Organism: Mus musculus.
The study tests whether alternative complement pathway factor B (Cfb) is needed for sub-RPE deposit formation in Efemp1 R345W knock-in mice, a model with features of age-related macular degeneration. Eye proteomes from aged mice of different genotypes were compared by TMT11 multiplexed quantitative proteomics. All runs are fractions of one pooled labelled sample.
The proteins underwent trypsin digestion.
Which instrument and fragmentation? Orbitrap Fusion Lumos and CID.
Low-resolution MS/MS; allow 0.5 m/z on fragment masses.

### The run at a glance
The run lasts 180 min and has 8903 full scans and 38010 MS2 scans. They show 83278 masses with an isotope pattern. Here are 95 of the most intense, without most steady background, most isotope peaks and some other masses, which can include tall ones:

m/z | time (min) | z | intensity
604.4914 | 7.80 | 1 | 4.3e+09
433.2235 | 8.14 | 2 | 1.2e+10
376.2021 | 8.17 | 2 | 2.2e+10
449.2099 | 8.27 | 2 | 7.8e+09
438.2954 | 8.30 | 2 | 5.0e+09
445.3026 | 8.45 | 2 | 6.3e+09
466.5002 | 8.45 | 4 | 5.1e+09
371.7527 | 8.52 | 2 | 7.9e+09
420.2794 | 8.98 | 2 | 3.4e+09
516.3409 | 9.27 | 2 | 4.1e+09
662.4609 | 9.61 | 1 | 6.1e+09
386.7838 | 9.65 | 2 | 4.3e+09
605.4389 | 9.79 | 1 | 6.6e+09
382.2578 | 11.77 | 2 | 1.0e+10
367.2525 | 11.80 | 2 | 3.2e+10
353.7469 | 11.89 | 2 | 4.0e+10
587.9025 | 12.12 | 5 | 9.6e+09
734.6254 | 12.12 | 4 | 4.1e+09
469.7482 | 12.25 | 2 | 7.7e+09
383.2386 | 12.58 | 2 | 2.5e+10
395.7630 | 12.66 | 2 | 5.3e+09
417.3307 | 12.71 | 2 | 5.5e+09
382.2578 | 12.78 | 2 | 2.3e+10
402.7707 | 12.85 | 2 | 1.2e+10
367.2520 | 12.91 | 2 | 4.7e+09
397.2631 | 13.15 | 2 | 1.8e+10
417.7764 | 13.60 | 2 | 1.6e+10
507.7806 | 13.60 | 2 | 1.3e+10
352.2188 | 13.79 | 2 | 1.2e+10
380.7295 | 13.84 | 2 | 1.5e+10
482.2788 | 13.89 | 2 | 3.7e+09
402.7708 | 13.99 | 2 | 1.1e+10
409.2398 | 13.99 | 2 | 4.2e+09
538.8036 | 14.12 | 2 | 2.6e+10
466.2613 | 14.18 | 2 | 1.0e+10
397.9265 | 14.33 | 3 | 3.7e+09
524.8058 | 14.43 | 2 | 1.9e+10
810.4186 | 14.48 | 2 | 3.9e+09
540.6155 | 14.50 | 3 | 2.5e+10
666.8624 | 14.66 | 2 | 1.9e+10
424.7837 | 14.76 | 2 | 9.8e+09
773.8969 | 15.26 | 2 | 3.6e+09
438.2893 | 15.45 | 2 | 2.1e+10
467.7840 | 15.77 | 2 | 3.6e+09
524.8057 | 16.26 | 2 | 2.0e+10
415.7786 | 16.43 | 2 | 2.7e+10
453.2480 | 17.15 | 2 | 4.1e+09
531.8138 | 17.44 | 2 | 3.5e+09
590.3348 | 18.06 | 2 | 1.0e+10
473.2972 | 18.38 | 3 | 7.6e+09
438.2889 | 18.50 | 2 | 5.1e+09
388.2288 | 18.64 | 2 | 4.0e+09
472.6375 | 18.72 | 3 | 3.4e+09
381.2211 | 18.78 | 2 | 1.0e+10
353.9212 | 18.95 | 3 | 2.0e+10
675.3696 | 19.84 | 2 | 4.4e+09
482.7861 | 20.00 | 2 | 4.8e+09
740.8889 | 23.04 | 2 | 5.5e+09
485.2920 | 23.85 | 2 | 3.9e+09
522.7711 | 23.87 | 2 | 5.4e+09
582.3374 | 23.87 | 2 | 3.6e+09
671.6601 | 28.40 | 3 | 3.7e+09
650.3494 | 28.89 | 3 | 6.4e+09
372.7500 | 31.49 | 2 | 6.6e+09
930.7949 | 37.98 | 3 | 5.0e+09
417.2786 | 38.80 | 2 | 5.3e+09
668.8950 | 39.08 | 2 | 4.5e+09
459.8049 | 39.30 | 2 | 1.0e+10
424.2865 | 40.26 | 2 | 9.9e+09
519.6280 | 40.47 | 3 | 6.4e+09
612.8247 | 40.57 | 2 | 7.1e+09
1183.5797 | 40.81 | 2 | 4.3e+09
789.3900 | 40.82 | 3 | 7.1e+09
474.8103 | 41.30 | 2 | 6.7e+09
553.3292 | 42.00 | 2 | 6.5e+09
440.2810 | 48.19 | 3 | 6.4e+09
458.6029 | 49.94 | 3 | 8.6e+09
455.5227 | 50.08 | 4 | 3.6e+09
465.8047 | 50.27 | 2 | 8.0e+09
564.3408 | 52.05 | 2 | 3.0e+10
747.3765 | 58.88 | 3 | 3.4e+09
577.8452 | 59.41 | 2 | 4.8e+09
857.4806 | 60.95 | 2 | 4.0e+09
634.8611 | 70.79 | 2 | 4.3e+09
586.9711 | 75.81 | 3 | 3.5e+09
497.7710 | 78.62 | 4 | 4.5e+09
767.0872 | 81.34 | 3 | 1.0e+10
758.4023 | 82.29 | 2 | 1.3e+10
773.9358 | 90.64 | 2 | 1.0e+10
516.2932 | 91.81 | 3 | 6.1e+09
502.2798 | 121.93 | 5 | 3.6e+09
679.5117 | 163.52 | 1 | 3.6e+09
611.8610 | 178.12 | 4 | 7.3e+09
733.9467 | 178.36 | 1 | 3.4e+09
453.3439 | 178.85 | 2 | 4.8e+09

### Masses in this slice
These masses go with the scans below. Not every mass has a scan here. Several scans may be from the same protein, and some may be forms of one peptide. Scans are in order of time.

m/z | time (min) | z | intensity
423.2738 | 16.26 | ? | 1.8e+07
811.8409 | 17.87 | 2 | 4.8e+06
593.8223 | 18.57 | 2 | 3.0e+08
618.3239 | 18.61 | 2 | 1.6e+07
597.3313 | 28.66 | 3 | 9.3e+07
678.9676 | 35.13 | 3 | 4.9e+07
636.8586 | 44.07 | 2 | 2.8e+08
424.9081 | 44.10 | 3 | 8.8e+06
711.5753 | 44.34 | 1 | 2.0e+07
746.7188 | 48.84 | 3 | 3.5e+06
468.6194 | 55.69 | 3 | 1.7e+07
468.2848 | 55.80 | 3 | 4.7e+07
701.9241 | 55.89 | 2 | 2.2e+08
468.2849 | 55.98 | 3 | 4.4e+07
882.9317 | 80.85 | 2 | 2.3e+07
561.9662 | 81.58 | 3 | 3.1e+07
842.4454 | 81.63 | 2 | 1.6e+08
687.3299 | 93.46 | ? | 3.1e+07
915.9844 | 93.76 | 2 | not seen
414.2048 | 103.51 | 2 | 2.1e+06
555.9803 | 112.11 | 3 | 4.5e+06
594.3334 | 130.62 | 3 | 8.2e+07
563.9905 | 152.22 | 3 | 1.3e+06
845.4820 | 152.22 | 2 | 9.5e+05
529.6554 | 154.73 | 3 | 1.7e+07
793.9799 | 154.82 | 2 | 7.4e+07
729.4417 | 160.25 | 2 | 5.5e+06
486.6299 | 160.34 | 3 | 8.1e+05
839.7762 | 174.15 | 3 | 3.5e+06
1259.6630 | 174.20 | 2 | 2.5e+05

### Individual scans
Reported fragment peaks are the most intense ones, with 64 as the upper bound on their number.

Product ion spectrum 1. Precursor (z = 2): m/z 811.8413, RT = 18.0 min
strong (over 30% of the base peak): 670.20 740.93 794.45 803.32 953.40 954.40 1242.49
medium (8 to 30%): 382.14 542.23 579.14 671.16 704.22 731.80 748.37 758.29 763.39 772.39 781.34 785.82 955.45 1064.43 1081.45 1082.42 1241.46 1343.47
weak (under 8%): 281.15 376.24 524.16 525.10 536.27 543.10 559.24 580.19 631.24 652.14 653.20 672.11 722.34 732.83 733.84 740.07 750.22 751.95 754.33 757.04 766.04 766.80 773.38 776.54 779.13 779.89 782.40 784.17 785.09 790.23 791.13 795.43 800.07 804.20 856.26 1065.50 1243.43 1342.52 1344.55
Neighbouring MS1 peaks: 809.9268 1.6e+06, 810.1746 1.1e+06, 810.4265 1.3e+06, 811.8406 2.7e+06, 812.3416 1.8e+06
Labelled peaks:
* 376.24 = y1 +K(+229.16)
* 536.27 = y2 +C(+57.02)
* 856.26 = y4 +C(+57.02)C(+57.02)
* 953.40 = y5 +P
* 1081.45 = y6 +Q
* 1241.46 = y7 +C(+57.02)
* 1342.52 = y8 +T
* 281.15 = b2 +(+42.01)-TH
* 382.14 = b3 +T
* 542.23 = b4 +C(+57.02)
* 670.20 = b5 +Q
* 1064.43 = y6-NH3
* 524.16 = b4-H2O
* 652.14 = b5-H2O
* 653.20 = b5-NH3
* 750.22 = b6-NH3
* 543.10 = b4 M+1
* 1065.50 = y6-NH3 M+1
Leading candidate: (+42.01)-THTC(+57.02)QPC(+57.02)C(+57.02)C(+57.02)K(+229.16) (prob. 0.99)
From: Keratin associated protein 31-1 (Krtap31-1, Q9D644) (or a close relative)

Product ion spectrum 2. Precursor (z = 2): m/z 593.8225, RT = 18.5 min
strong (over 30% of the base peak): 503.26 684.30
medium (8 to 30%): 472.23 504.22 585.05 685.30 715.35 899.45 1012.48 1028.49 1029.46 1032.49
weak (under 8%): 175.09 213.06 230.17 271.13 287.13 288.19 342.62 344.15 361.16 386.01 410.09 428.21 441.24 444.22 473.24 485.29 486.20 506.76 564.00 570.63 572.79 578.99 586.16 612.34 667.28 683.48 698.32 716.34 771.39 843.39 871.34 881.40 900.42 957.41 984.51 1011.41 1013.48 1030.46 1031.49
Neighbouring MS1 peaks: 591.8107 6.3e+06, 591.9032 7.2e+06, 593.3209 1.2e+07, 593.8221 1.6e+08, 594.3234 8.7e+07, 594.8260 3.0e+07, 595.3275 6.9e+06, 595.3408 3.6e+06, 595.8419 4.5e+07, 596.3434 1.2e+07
Labelled peaks:
* 175.09 = y1 +R
* 503.26 = y4 +SQL
* 715.35 = y6 +PD
* 287.13 = b1 +(+229.16)-G
* 344.15 = b2 +G
* 472.23 = b3 +Q
* 684.30 = b5 +PD
* 771.39 = b6 +S
* 899.45 = b7 +Q
* 1012.48 = b8 +L
* 271.13 = y2-NH3
* 486.20 = y4-NH3
* 444.22 = a3
* 585.05 = parent-H2O++
* 473.24 = b3 M+1
* 504.22 = y4 M+1
* 685.30 = b5 M+1
* 716.34 = y6 M+1
* 1013.48 = b8 M+1
Leading candidate: (+229.16)-GGQPDSQLR (prob. 0.99)
From: Uroplakin-3b-like protein 1 (Upk3bl1, Q9D701)

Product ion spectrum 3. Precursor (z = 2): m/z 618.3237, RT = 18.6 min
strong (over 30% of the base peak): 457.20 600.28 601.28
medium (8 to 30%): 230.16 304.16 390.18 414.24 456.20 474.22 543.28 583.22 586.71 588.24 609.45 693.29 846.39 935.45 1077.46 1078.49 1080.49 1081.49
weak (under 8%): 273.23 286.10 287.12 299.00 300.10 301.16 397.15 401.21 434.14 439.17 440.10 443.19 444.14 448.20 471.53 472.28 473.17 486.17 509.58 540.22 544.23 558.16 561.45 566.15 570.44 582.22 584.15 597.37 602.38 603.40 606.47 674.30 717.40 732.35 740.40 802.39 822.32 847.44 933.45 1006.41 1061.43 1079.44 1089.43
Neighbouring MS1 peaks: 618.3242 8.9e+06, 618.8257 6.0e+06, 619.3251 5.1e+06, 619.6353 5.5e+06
Labelled peaks:
* 390.18 = y3 +SQR
* 693.29 = y6 +SSE
* 822.32 = y7 +E
* 935.45 = y8 +L
* 301.16 = b1 +(+229.16)-A
* 414.24 = b2 +L
* 543.28 = b3 +E
* 717.40 = b5 +SS
* 846.39 = b6 +E
* 933.45 = b7 +S
* 1061.43 = b8 +Q
* 286.10 = y2-NH3
* 588.24 = y5-H2O
* 273.23 = a1
* 609.45 = parent-H2O++
* 544.23 = b3 M+1
* 847.44 = b6 M+1
Leading candidate: (+229.16)-ALESSESQR (prob. 0.99)
From: Myosin, heavy chain 15 (Myh15, E9Q264)

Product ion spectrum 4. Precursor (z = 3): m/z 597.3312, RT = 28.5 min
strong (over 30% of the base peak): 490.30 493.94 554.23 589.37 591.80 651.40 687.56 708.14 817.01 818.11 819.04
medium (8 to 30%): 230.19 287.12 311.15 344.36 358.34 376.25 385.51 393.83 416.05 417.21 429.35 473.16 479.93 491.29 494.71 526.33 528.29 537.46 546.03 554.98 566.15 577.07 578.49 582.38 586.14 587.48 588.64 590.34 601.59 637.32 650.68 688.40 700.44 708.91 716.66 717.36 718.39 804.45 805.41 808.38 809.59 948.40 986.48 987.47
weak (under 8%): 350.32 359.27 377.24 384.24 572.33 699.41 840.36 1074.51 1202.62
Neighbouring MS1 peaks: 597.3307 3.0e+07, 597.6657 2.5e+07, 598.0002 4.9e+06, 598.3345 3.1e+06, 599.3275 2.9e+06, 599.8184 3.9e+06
Labelled peaks:
* 376.25 = y1 +K(+229.16)
* 490.30 = y2 +N
* 589.37 = y3 +V
* 717.36 = y4 +Q
* 804.45 = y5 +S
* 716.66 = y11++
* 586.14 = b3 +(+229.16)-ERA
* 393.83 = b5++ +EA
* 429.35 = b6++ +A
* 986.48 = b7 +E
* 493.94 = b7++
* 537.46 = b8++ +S
* 601.59 = b9++ +Q
* 650.68 = b10++ +V
* 708.14 = b11++ +N
* 572.33 = y3-NH3
* 700.44 = y4-NH3
* 840.36 = b6-NH3
* 528.29 = b8-H2O++
* 358.34 = b4++ or y1-H2O
* 377.24 = y1 M+1
* 491.29 = y2 M+1
* 590.34 = y3 M+1
* 718.39 = y4 M+1
* 805.41 = y5 M+1
Leading candidate: (+229.16)-ERAEAAESQVNK(+229.16) (prob. 0.99)
From: Myosin, heavy chain 15 (Myh15, E9Q264)

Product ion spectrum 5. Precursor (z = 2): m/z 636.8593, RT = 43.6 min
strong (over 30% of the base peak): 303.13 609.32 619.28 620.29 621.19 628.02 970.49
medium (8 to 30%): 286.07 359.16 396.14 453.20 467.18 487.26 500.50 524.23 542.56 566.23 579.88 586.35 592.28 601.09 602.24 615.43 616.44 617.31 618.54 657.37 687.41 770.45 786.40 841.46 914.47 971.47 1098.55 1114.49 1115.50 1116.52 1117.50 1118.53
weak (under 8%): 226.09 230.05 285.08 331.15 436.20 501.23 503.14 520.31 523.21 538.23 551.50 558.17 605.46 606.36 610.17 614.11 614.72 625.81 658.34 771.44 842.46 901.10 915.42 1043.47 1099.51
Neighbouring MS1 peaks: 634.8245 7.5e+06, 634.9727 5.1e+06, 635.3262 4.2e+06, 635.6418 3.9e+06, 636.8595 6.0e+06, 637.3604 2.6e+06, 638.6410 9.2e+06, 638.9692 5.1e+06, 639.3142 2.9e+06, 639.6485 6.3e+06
Labelled peaks:
* 303.13 = y2 +QR
* 503.14 = y4 +AE
* 616.44 = y5 +L
* 687.41 = y6 +A
* 786.40 = y7 +V
* 914.47 = y8 +Q
* 359.16 = b1 +(+229.16)-E
* 487.26 = b2 +Q
* 586.35 = b3 +V
* 657.37 = b4 +A
* 770.45 = b5 +L
* 841.46 = b6 +A
* 970.49 = b7 +E
* 1098.55 = b8 +Q
* 285.08 = y2-H2O
* 286.07 = y2-NH3
* 331.15 = a1
* 558.17 = a3
* 628.02 = parent-H2O++
* 658.34 = b4 M+1
* 771.44 = b5 M+1
* 842.46 = b6 M+1
* 915.42 = y8 M+1
* 971.47 = b7 M+1
* 1099.51 = b8 M+1
Leading candidate: (+229.16)-EQVALAEQR (prob. 0.99)
From: Myosin, heavy chain 15 (Myh15, E9Q264)

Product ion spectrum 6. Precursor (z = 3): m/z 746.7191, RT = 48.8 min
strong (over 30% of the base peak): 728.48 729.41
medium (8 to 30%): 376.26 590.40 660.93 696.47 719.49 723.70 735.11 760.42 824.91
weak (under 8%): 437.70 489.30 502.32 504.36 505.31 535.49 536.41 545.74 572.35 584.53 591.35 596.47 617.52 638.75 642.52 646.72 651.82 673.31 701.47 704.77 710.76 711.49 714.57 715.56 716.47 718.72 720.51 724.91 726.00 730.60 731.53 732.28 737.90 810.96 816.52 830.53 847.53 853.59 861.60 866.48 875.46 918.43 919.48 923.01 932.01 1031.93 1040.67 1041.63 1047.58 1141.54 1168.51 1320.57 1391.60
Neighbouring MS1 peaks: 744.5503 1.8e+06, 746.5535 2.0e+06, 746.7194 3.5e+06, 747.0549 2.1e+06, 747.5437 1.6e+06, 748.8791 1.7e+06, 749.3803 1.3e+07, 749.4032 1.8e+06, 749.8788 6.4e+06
Labelled peaks:
* 376.26 = y1 +K(+229.16)
* 489.30 = y2 +L
* 590.40 = y3 +T
* 719.49 = y4 +E
* 847.53 = y5 +Q
* 1047.58 = y7 +EA
* 502.32 = b6++
* 545.74 = b7++ +S
* 596.47 = b8++ +T
* 1320.57 = b9 +E
* 660.93 = b9++
* 1391.60 = b10 +A
* 696.47 = b10++
* 760.42 = b11++ +Q
* 824.91 = b12++ +E
* 875.46 = b13++ +T
* 932.01 = b14++ +L
* 830.53 = y5-NH3
* 728.48 = b4-NH3
* 651.82 = b9-H2O++
* 866.48 = b13-H2O++
* 591.35 = y3 M+1
* 720.51 = y4 M+1
Leading candidate: (+229.16)-RQAC(+57.02)EESTEAQETLK(+229.16) (prob. 0.99)
From: Myosin, heavy chain 15 (Myh15, E9Q264)

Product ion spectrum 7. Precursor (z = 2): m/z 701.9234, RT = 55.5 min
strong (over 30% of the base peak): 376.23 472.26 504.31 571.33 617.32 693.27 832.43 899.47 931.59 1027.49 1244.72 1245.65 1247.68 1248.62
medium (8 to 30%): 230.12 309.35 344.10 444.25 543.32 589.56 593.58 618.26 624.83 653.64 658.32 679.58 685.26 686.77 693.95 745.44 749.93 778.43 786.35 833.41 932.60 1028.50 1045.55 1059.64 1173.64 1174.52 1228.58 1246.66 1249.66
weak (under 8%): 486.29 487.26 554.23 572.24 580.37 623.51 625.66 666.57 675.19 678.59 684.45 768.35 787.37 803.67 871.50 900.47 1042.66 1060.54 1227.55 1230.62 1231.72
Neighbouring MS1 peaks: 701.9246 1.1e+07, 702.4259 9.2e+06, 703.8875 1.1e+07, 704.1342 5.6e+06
Labelled peaks:
* 376.23 = y1 +K(+229.16)
* 504.31 = y2 +Q
* 617.32 = y3 +L
* 745.44 = y4 +Q
* 832.43 = y5 +S
* 931.59 = y6 +V
* 1059.64 = y7 +Q
* 344.10 = b1 +(+229.16)-N
* 472.26 = b2 +Q
* 571.33 = b3 +V
* 658.32 = b4 +S
* 786.35 = b5 +Q
* 899.47 = b6 +L
* 1027.49 = b7 +Q
* 486.29 = y2-H2O
* 487.26 = y2-NH3
* 1042.66 = y7-NH3
* 554.23 = b3-NH3
* 768.35 = b5-H2O
* 444.25 = a2
* 543.32 = a3
* 871.50 = a6
* 693.27 = parent-H2O++
* 572.24 = b3 M+1
* 618.26 = y3 M+1
* 787.37 = b5 M+1
* 833.41 = y5 M+1
* 900.47 = b6 M+1
* 932.60 = y6 M+1
* 1028.50 = b7 M+1
* 1060.54 = y7 M+1
Leading candidate: (+229.16)-NQVSQLQK(+229.16) (prob. 0.99)
From: Myosin, heavy chain 15 (Myh15, E9Q264)

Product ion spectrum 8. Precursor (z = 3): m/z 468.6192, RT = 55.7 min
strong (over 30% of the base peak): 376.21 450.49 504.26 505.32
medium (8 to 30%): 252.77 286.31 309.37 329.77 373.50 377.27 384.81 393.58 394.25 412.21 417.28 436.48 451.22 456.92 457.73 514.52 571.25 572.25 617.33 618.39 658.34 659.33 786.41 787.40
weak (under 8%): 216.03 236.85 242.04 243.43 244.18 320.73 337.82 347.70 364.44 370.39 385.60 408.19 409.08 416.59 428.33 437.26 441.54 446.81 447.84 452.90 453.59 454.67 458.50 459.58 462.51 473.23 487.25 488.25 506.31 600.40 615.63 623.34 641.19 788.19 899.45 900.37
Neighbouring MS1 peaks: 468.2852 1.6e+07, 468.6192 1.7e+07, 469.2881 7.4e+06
Labelled peaks:
* 376.21 = y1 +K(+229.16)
* 504.26 = y2 +Q
* 252.77 = y2++
* 617.33 = y3 +L
* 309.37 = y3++
* 373.50 = y4++ +Q
* 571.25 = b3 +(+229.16)-NQV
* 286.31 = b3++
* 658.34 = b4 +S
* 329.77 = b4++
* 786.41 = b5 +Q
* 393.58 = b5++
* 899.45 = b6 +L
* 450.49 = b6++
* 514.52 = b7++ +Q
* 487.25 = y2-NH3
* 600.40 = y3-NH3
* 384.81 = b5-H2O++
* 377.27 = y1 M+1
Leading candidate: (+229.16)-NQVSQLQK(+229.16) as its M+1 isotope (prob. 0.98)
From: Myosin, heavy chain 15 (Myh15, E9Q264)

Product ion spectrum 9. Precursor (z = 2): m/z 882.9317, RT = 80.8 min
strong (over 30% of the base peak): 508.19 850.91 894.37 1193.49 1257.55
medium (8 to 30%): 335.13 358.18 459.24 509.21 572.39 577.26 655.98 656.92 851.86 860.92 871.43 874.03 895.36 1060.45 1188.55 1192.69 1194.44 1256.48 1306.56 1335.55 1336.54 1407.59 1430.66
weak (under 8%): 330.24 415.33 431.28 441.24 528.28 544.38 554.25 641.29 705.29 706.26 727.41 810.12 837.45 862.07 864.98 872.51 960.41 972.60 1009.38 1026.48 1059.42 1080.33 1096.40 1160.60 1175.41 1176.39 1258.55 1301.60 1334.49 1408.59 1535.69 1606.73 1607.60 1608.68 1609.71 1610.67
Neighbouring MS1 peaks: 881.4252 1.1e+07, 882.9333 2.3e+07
Labelled peaks:
* 335.13 = y2 +C(+57.02)R
* 577.26 = y4 +LE
* 706.26 = y5 +E
* 894.37 = y7 +TS
* 1009.38 = y8 +D
* 1096.40 = y9 +S
* 1193.49 = y10 +P
* 1306.56 = y11 +L
* 1407.59 = y12 +T
* 358.18 = b1 +(+229.16)-Q
* 459.24 = b2 +T
* 572.39 = b3 +L
* 871.43 = b6 +PSD
* 972.60 = b7 +T
* 1059.42 = b8 +S
* 1188.55 = b9 +E
* 1301.60 = b10 +L
* 1430.66 = b11 +E
* 1175.41 = y10-H2O
* 1176.39 = y10-NH3
* 441.24 = b2-H2O
* 554.25 = b3-H2O
* 330.24 = a1
* 431.28 = a2
* 544.38 = a3
* 641.29 = a4
* 1160.60 = a9
* 874.03 = parent-H2O++
* 872.51 = b6 M+1
* 895.36 = y7 M+1
* 1194.44 = y10 M+1
* 1408.59 = y12 M+1
Leading candidate: (+229.16)-QTLPSDTSELEC(+57.02)R (prob. 0.99)
From: Actin-binding protein WASF2 (Wasf2, Q8BH43)

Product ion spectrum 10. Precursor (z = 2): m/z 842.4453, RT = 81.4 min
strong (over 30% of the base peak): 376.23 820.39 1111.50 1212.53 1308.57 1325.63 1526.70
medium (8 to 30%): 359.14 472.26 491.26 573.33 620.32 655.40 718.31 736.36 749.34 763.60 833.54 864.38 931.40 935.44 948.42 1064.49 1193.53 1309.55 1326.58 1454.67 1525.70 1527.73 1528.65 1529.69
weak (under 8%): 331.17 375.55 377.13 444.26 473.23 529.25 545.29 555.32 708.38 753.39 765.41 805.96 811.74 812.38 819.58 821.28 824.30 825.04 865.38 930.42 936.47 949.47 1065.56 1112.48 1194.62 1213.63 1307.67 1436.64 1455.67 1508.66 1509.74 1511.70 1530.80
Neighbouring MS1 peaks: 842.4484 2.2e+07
Labelled peaks:
* 376.23 = y1 +K(+229.16)
* 491.26 = y2 +D
* 620.32 = y3 +E
* 749.34 = y4 +E
* 820.39 = y5 +A
* 948.42 = y6 +Q
* 1111.50 = y7 +Y
* 1212.53 = y8 +T
* 1325.63 = y9 +L
* 359.14 = b1 +(+229.16)-E
* 472.26 = b2 +L
* 573.33 = b3 +T
* 736.36 = b4 +Y
* 864.38 = b5 +Q
* 935.44 = b6 +A
* 1064.49 = b7 +E
* 1193.53 = b8 +E
* 1308.57 = b9 +D
* 930.42 = y6-H2O
* 931.40 = y6-NH3
* 1307.67 = y9-H2O
* 555.32 = b3-H2O
* 718.31 = b4-H2O
* 331.17 = a1
* 444.26 = a2
* 545.29 = a3
* 708.38 = a4
* 833.54 = parent-H2O++
* 377.13 = y1 M+1
* 821.28 = y5 M+1
* 865.38 = b5 M+1
* 936.47 = b6 M+1
* 949.47 = y6 M+1
* 1065.56 = b7 M+1
* 1112.48 = y7 M+1
* 1213.63 = y8 M+1
* 1309.55 = b9 M+1
* 1326.58 = y9 M+1
Leading candidate: (+229.16)-ELTYQAEEDK(+229.16) (prob. 0.99)
From: Myosin, heavy chain 15 (Myh15, E9Q264)

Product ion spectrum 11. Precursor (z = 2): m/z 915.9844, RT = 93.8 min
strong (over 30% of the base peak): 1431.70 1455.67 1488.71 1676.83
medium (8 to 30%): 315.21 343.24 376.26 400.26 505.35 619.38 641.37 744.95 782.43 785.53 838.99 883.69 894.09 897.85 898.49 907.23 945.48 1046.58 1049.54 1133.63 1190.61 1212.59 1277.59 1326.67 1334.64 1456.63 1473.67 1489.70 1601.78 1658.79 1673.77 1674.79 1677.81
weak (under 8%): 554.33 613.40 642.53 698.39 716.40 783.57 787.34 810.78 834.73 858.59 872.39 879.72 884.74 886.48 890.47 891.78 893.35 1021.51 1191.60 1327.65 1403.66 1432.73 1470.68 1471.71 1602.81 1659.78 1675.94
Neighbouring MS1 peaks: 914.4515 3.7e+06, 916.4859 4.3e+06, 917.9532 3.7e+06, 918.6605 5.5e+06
Labelled peaks:
* 376.26 = y1 +K(+229.16)
* 505.35 = y2 +E
* 619.38 = y3 +N
* 782.43 = y4 +Y
* 945.48 = y5 +Y
* 1046.58 = y6 +T
* 1133.63 = y7 +S
* 1190.61 = y8 +G
* 1277.59 = y9 +S
* 1334.64 = y10 +G
* 1431.70 = y11 +P
* 716.40 = y11++
* 1488.71 = y12 +G
* 744.95 = y12++
* 343.24 = b1 +(+229.16)-I
* 400.26 = b2 +G
* 554.33 = b4 +PG
* 641.37 = b5 +S
* 698.39 = b6 +G
* 785.53 = b7 +S
* 886.48 = b8 +T
* 1049.54 = b9 +Y
* 1212.59 = b10 +Y
* 1326.67 = b11 +N
* 1455.67 = b12 +E
* 1470.68 = y12-H2O
* 315.21 = a1
* 613.40 = a5
* 1021.51 = a9
* 907.23 = parent-H2O++
* 783.57 = y4 M+1
* 1191.60 = y8 M+1
* 1327.65 = b11 M+1
* 1432.73 = y11 M+1
* 1456.63 = b12 M+1
* 1489.70 = y12 M+1
Leading candidate: (+229.16)-IGPGSGSTYYNEK(+229.16) (prob. 0.99)
From: Ig-like domain-containing protein (Q9D8L4)

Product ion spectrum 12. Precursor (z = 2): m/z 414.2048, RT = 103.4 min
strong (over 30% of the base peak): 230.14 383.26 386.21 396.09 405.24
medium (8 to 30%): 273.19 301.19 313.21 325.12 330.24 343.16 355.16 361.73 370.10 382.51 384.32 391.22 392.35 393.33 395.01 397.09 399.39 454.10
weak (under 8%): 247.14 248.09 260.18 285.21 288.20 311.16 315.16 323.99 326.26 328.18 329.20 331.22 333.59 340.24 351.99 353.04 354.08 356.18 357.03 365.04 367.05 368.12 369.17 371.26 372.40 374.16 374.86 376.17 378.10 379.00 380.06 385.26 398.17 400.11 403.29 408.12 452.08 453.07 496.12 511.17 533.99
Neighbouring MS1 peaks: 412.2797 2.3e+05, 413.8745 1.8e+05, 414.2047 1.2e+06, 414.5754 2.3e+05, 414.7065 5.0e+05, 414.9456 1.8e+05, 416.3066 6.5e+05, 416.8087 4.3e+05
Labelled peaks: no ion series assigned
Leading candidate: unidentified

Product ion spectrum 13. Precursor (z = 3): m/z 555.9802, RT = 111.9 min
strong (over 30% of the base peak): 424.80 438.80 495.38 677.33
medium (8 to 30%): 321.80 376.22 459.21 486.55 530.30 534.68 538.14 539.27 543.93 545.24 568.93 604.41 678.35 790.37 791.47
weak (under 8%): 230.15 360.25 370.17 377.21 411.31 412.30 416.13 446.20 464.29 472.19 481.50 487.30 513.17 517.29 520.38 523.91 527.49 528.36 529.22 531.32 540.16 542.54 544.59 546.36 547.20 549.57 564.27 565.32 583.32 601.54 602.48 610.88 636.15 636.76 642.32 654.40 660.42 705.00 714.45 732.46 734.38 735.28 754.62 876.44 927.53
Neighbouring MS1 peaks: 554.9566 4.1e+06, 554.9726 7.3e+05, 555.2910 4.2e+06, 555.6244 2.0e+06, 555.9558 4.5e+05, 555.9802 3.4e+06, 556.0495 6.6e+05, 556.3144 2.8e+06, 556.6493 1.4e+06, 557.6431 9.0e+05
Labelled peaks:
* 360.25 = y3 +ANR
* 459.21 = y4 +V
* 530.30 = y5 +A
* 677.33 = y6 +F
* 790.37 = y7 +I
* 927.53 = y8 +H
* 464.29 = y8++
* 610.88 = y11++ +VPP
* 446.20 = b2 +(+229.16)-SE
* 545.24 = b3 +V
* 642.32 = b4 +P
* 321.80 = b4++
* 876.44 = b6 +PH
* 438.80 = b6++
* 495.38 = b7++ +I
* 568.93 = b8++ +F
* 604.41 = b9++ +A
* 517.29 = a3
* 531.32 = y5 M+1
* 546.36 = b3 M+1
* 678.35 = y6 M+1
* 791.47 = y7 M+1
Leading candidate: (+229.16)-SEVPPHIFAVANR (prob. 0.99)
From: Myosin, heavy chain 15 (Myh15, E9Q264)

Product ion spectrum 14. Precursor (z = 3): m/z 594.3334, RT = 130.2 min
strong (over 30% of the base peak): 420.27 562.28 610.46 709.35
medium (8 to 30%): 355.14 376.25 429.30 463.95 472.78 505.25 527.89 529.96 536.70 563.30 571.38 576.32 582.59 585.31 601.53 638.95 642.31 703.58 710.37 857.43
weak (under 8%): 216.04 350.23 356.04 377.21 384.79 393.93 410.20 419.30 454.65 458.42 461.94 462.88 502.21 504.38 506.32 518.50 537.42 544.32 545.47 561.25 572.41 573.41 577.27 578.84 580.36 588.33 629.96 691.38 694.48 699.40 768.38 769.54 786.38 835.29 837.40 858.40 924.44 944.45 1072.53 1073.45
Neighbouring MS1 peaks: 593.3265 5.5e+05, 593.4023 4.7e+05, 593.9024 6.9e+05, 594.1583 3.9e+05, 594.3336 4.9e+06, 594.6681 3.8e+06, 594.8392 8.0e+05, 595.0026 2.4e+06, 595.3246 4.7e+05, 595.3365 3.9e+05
Labelled peaks:
* 376.25 = y1 +K(+229.16)
* 505.25 = y2 +E
* 562.28 = y3 +G
* 709.35 = y4 +F
* 355.14 = y4++
* 837.40 = y5 +Q
* 924.44 = y6 +S
* 462.88 = y6++
* 571.38 = b3 +(+229.16)-DII
* 642.31 = b4 +A
* 699.40 = b5 +G
* 786.38 = b6 +S
* 857.43 = b7 +A
* 429.30 = b7++
* 944.45 = b8 +S
* 472.78 = b8++
* 1072.53 = b9 +Q
* 536.70 = b9++
* 610.46 = b10++ +F
* 638.95 = b11++ +G
* 703.58 = b12++ +E
* 544.32 = y3-H2O
* 691.38 = y4-H2O
* 768.38 = b6-H2O
* 420.27 = b7-H2O++
* 463.95 = b8-H2O++
* 527.89 = b9-H2O++
* 601.53 = b10-H2O++
* 377.21 = y1 M+1
* 506.32 = y2 M+1
* 545.47 = y3-H2O M+1
* 563.30 = y3 M+1
* 572.41 = b3 M+1
* 710.37 = y4 M+1
* 769.54 = b6-H2O M+1
* 858.40 = b7 M+1
* 1073.45 = b9 M+1
Leading candidate: (+229.16)-DIIAGSASQFGEK(+229.16) (prob. 0.99)
From: Myosin, heavy chain 15 (Myh15, E9Q264)

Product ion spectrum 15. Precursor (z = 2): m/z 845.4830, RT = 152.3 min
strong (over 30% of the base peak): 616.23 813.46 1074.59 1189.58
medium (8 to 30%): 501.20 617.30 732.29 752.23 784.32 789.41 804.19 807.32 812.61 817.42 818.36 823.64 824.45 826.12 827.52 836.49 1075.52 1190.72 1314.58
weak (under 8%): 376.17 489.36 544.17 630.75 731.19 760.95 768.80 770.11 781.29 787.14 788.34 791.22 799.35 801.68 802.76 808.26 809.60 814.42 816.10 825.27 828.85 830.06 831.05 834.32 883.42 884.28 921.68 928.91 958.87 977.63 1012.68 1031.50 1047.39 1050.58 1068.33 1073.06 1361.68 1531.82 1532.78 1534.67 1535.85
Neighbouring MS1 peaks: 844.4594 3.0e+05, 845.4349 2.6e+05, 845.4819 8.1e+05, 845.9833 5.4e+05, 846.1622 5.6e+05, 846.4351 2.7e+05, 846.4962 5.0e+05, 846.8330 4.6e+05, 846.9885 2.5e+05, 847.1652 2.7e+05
Labelled peaks:
* 376.17 = y1 +K(+229.16)
* 617.30 = y3 +QL
* 807.32 = y4 +W(+3.99)
* 977.63 = y6 +AV
* 1074.59 = y7 +P
* 1189.58 = y8 +D
* 1361.68 = y10 +GD
* 501.20 = b3 +(+229.16)-VGD
* 616.23 = b4 +D
* 784.32 = b6 +PA
* 883.42 = b7 +V
* 1314.58 = b10 +W(+3.99)QL
* 789.41 = y4-H2O
* 836.49 = parent-H2O++
* 808.26 = y4 M+1
* 1075.52 = y7 M+1
* 1190.72 = y8 M+1
Leading candidate: (+229.16)-VGDDPAVW(+3.99)QLK(+229.16) (prob. 0.90)
From: Talin-1 (Tln1, P26039)

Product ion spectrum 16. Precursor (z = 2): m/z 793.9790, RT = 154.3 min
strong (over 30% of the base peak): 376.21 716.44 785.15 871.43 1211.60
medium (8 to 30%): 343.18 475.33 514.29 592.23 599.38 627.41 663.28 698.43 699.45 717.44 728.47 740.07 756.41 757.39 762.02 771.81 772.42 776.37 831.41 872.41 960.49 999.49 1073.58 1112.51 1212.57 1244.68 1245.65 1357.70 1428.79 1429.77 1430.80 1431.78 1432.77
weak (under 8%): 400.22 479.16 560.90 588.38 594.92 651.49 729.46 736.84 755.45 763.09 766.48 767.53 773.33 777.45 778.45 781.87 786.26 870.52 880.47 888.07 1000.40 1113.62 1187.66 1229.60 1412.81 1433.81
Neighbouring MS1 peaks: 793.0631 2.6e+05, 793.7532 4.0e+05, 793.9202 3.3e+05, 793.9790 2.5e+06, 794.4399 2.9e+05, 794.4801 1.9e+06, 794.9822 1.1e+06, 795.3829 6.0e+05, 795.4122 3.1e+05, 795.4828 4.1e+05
Labelled peaks:
* 376.21 = y1 +K(+229.16)
* 475.33 = y2 +V
* 588.38 = y3 +I
* 716.44 = y4 +Q
* 831.41 = y5 +D
* 960.49 = y6 +E
* 1073.58 = y7 +L
* 1187.66 = y8 +N
* 1244.68 = y9 +G
* 343.18 = b1 +(+229.16)-L
* 400.22 = b2 +G
* 514.29 = b3 +N
* 627.41 = b4 +L
* 756.41 = b5 +E
* 871.43 = b6 +D
* 999.49 = b7 +Q
* 1112.51 = b8 +I
* 1211.60 = b9 +V
* 698.43 = y4-H2O
* 699.45 = y4-NH3
* 599.38 = a4
* 785.15 = parent-H2O++
* 717.44 = y4 M+1
* 757.39 = b5 M+1
* 872.41 = b6 M+1
* 1000.40 = b7 M+1
* 1113.62 = b8 M+1
* 1212.57 = b9 M+1
* 1245.65 = y9 M+1
Leading candidate: (+229.16)-LGNLEDQIVK(+229.16) (prob. 0.99)
From: Myosin, heavy chain 15 (Myh15, E9Q264)

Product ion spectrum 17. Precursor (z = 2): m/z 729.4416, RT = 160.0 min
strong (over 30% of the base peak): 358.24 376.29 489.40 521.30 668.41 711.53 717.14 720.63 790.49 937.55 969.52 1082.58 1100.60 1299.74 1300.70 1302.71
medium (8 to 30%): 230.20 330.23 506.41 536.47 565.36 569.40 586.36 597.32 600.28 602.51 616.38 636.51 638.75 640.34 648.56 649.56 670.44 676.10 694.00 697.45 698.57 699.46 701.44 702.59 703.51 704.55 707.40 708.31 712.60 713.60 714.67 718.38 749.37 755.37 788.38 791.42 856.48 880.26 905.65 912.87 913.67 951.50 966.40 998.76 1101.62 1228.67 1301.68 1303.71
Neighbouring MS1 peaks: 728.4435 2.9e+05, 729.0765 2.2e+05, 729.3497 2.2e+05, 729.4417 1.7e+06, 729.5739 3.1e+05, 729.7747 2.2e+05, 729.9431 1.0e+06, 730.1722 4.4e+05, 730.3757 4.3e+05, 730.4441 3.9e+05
Labelled peaks:
* 376.29 = y1 +K(+229.16)
* 489.40 = y2 +I
* 602.51 = y3 +L
* 703.51 = y4 +T
* 790.49 = y5 +S
* 937.55 = y6 +F
* 1100.60 = y7 +Y
* 358.24 = b1 +(+229.16)-Q
* 521.30 = b2 +Y
* 668.41 = b3 +F
* 755.37 = b4 +S
* 856.48 = b5 +T
* 969.52 = b6 +L
* 1082.58 = b7 +I
* 951.50 = b6-H2O
* 330.23 = a1
* 640.34 = a3
* 720.63 = parent-H2O++
* 704.55 = y4 M+1
* 791.42 = y5 M+1
* 1101.62 = y7 M+1
Leading candidate: (+229.16)-QYFSTLIK(+229.16) (prob. 0.99)
From: Chitinase-3-like protein 1 (Chi3l1, Q61362)

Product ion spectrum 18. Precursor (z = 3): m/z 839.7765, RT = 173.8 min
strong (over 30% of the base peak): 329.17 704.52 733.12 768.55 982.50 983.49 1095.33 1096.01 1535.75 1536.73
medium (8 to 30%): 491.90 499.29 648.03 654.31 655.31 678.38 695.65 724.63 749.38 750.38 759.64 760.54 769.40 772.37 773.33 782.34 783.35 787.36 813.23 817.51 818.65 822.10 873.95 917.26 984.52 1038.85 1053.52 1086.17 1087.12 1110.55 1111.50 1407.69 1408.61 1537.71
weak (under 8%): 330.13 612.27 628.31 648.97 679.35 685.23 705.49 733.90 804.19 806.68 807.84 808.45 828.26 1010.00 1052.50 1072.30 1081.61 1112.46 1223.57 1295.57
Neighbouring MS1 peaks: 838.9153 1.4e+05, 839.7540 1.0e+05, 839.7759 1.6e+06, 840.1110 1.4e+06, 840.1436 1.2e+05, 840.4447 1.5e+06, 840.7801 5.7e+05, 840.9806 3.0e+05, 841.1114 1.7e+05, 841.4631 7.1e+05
Labelled peaks:
* 329.17 = y3 +PGR
* 499.29 = y5 +GL
* 628.31 = y6 +E
* 685.23 = y7 +G
* 772.37 = y8 +S
* 982.50 = y10 +PI
* 491.90 = y10++
* 1053.52 = y11 +A
* 1110.55 = y12 +G
* 1223.57 = y13 +L
* 612.27 = y13++
* 678.38 = b4
* 749.38 = b5 +A
* 1052.50 = b8 +SSE
* 648.03 = b10++ +NQ
* 1407.69 = b11 +L
* 704.52 = b11++
* 1535.75 = b13 +GA
* 768.55 = b13++
* 873.95 = b15++ +PI
* 917.26 = b16++ +S
* 1010.00 = b18++ +GE
* 1038.85 = b19++ +G
* 1095.33 = b20++ +L
* 759.64 = b13-H2O++
* 807.84 = b14-H2O++
* 1086.17 = b20-H2O++
* 733.12 = b12++ or y15++
* 679.35 = b4 M+1
* 773.33 = y8 M+1
* 983.49 = y10 M+1
* 1408.61 = b11 M+1
Leading candidate: (+229.16)-SFTLASSENQLGAPISGEGLPGR (prob. 0.99)
From: Chitinase-3-like protein 1 (Chi3l1, Q61362)

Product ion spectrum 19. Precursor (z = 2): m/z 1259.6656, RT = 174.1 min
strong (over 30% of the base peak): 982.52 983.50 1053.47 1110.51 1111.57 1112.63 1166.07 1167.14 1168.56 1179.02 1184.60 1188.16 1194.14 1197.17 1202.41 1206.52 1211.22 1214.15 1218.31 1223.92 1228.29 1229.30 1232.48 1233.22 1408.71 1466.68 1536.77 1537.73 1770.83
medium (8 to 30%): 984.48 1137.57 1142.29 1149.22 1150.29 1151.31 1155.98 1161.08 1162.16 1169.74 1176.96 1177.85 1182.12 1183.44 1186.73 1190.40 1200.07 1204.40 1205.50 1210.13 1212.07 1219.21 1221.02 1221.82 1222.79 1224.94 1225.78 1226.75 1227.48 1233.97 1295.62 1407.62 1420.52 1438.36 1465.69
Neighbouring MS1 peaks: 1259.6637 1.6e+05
Labelled peaks:
* 982.52 = y10
* 1053.47 = y11 +A
* 1110.51 = y12 +G
* 1223.92 = y13 +L
* 1466.68 = y15 +N(+0.98)Q
* 1295.62 = b10
* 1408.71 = b11 +L
* 1465.69 = b12 +G
* 1536.77 = b13 +A
* 1224.94 = y13 M+1
* 1537.73 = b13 M+1
Leading candidate: (+229.16)-SFTLASSEN(+0.98)QLGAPISGEGLPGR (prob. 0.50); or (+229.16)-SFTLASSENQ(+0.98)LGAPISGEGLPGR (prob. 0.10); or another sequence or form (prob. 0.40)
From: Chitinase-3-like protein 1 (Chi3l1, Q61362), if the peptide is right

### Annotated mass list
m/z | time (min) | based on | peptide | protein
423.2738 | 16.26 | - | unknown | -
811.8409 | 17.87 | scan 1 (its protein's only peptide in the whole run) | (+42.01)-THTC(+57.02)QPC(+57.02)C(+57.02)C(+57.02)K(+229.16) | Krtap31-1 (or a close relative) (rests on one peptide)
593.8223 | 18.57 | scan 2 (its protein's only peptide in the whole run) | (+229.16)-GGQPDSQLR | Upk3bl1 (rests on one peptide)
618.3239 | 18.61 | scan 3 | (+229.16)-ALESSESQR | Myh15
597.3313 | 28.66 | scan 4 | (+229.16)-ERAEAAESQVNK(+229.16) | Myh15
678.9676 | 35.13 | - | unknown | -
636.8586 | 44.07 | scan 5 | (+229.16)-EQVALAEQR | Myh15
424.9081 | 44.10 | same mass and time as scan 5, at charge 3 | (+229.16)-EQVALAEQR | Myh15
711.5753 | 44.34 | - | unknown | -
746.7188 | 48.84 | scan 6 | (+229.16)-RQAC(+57.02)EESTEAQETLK(+229.16) | Myh15
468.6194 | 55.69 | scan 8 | (+229.16)-NQVSQLQK(+229.16) as its M+1 isotope | Myh15
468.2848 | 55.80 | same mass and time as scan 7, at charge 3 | (+229.16)-NQVSQLQK(+229.16) | Myh15
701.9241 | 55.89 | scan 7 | (+229.16)-NQVSQLQK(+229.16) | Myh15
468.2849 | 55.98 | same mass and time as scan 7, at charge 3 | (+229.16)-NQVSQLQK(+229.16) | Myh15
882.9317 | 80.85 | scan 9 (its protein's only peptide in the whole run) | (+229.16)-QTLPSDTSELEC(+57.02)R | Wasf2 (rests on one peptide)
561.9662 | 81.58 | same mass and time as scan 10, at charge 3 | (+229.16)-ELTYQAEEDK(+229.16) | Myh15
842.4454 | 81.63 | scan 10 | (+229.16)-ELTYQAEEDK(+229.16) | Myh15
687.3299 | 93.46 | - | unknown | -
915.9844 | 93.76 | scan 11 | (+229.16)-IGPGSGSTYYNEK(+229.16) | Ig-like domain-containing protein (Q9D8L4)
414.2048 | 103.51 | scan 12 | unknown | -
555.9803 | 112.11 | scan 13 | (+229.16)-SEVPPHIFAVANR | Myh15
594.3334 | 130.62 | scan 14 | (+229.16)-DIIAGSASQFGEK(+229.16) | Myh15
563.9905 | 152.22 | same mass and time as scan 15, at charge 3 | (+229.16)-VGDDPAVW(+3.99)QLK(+229.16) | Tln1
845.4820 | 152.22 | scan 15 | (+229.16)-VGDDPAVW(+3.99)QLK(+229.16) | Tln1
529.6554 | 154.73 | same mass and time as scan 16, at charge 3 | (+229.16)-LGNLEDQIVK(+229.16) | Myh15
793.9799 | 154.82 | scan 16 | (+229.16)-LGNLEDQIVK(+229.16) | Myh15
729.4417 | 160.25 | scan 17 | (+229.16)-QYFSTLIK(+229.16) | Chi3l1
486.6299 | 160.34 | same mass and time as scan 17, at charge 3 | (+229.16)-QYFSTLIK(+229.16) | Chi3l1
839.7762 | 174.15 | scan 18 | (+229.16)-SFTLASSENQLGAPISGEGLPGR | Chi3l1
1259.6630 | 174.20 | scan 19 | (+229.16)-SFTLASSEN(+0.98)QLGAPISGEGLPGR (only a guess) | Chi3l1, if the peptide is right

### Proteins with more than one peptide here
- Scans 3, 4, 5, 6, 7, 8, 10, 13, 14 and 16: 9 peptides of Myosin, heavy chain 15 (Myh15, E9Q264). These scans cover residues 145-157, 205-214, 615-627, 853-861, 1090-1097, 1476-1490, 1660-1668, 1840-1849 and 1899-1910 of its 1925 residues.
- Scans 17 and 18: 2 peptides of Chitinase-3-like protein 1 (Chi3l1, Q61362). These scans cover residues 157-164 and 273-295 of its 389 residues. Scan 19 may belong here too.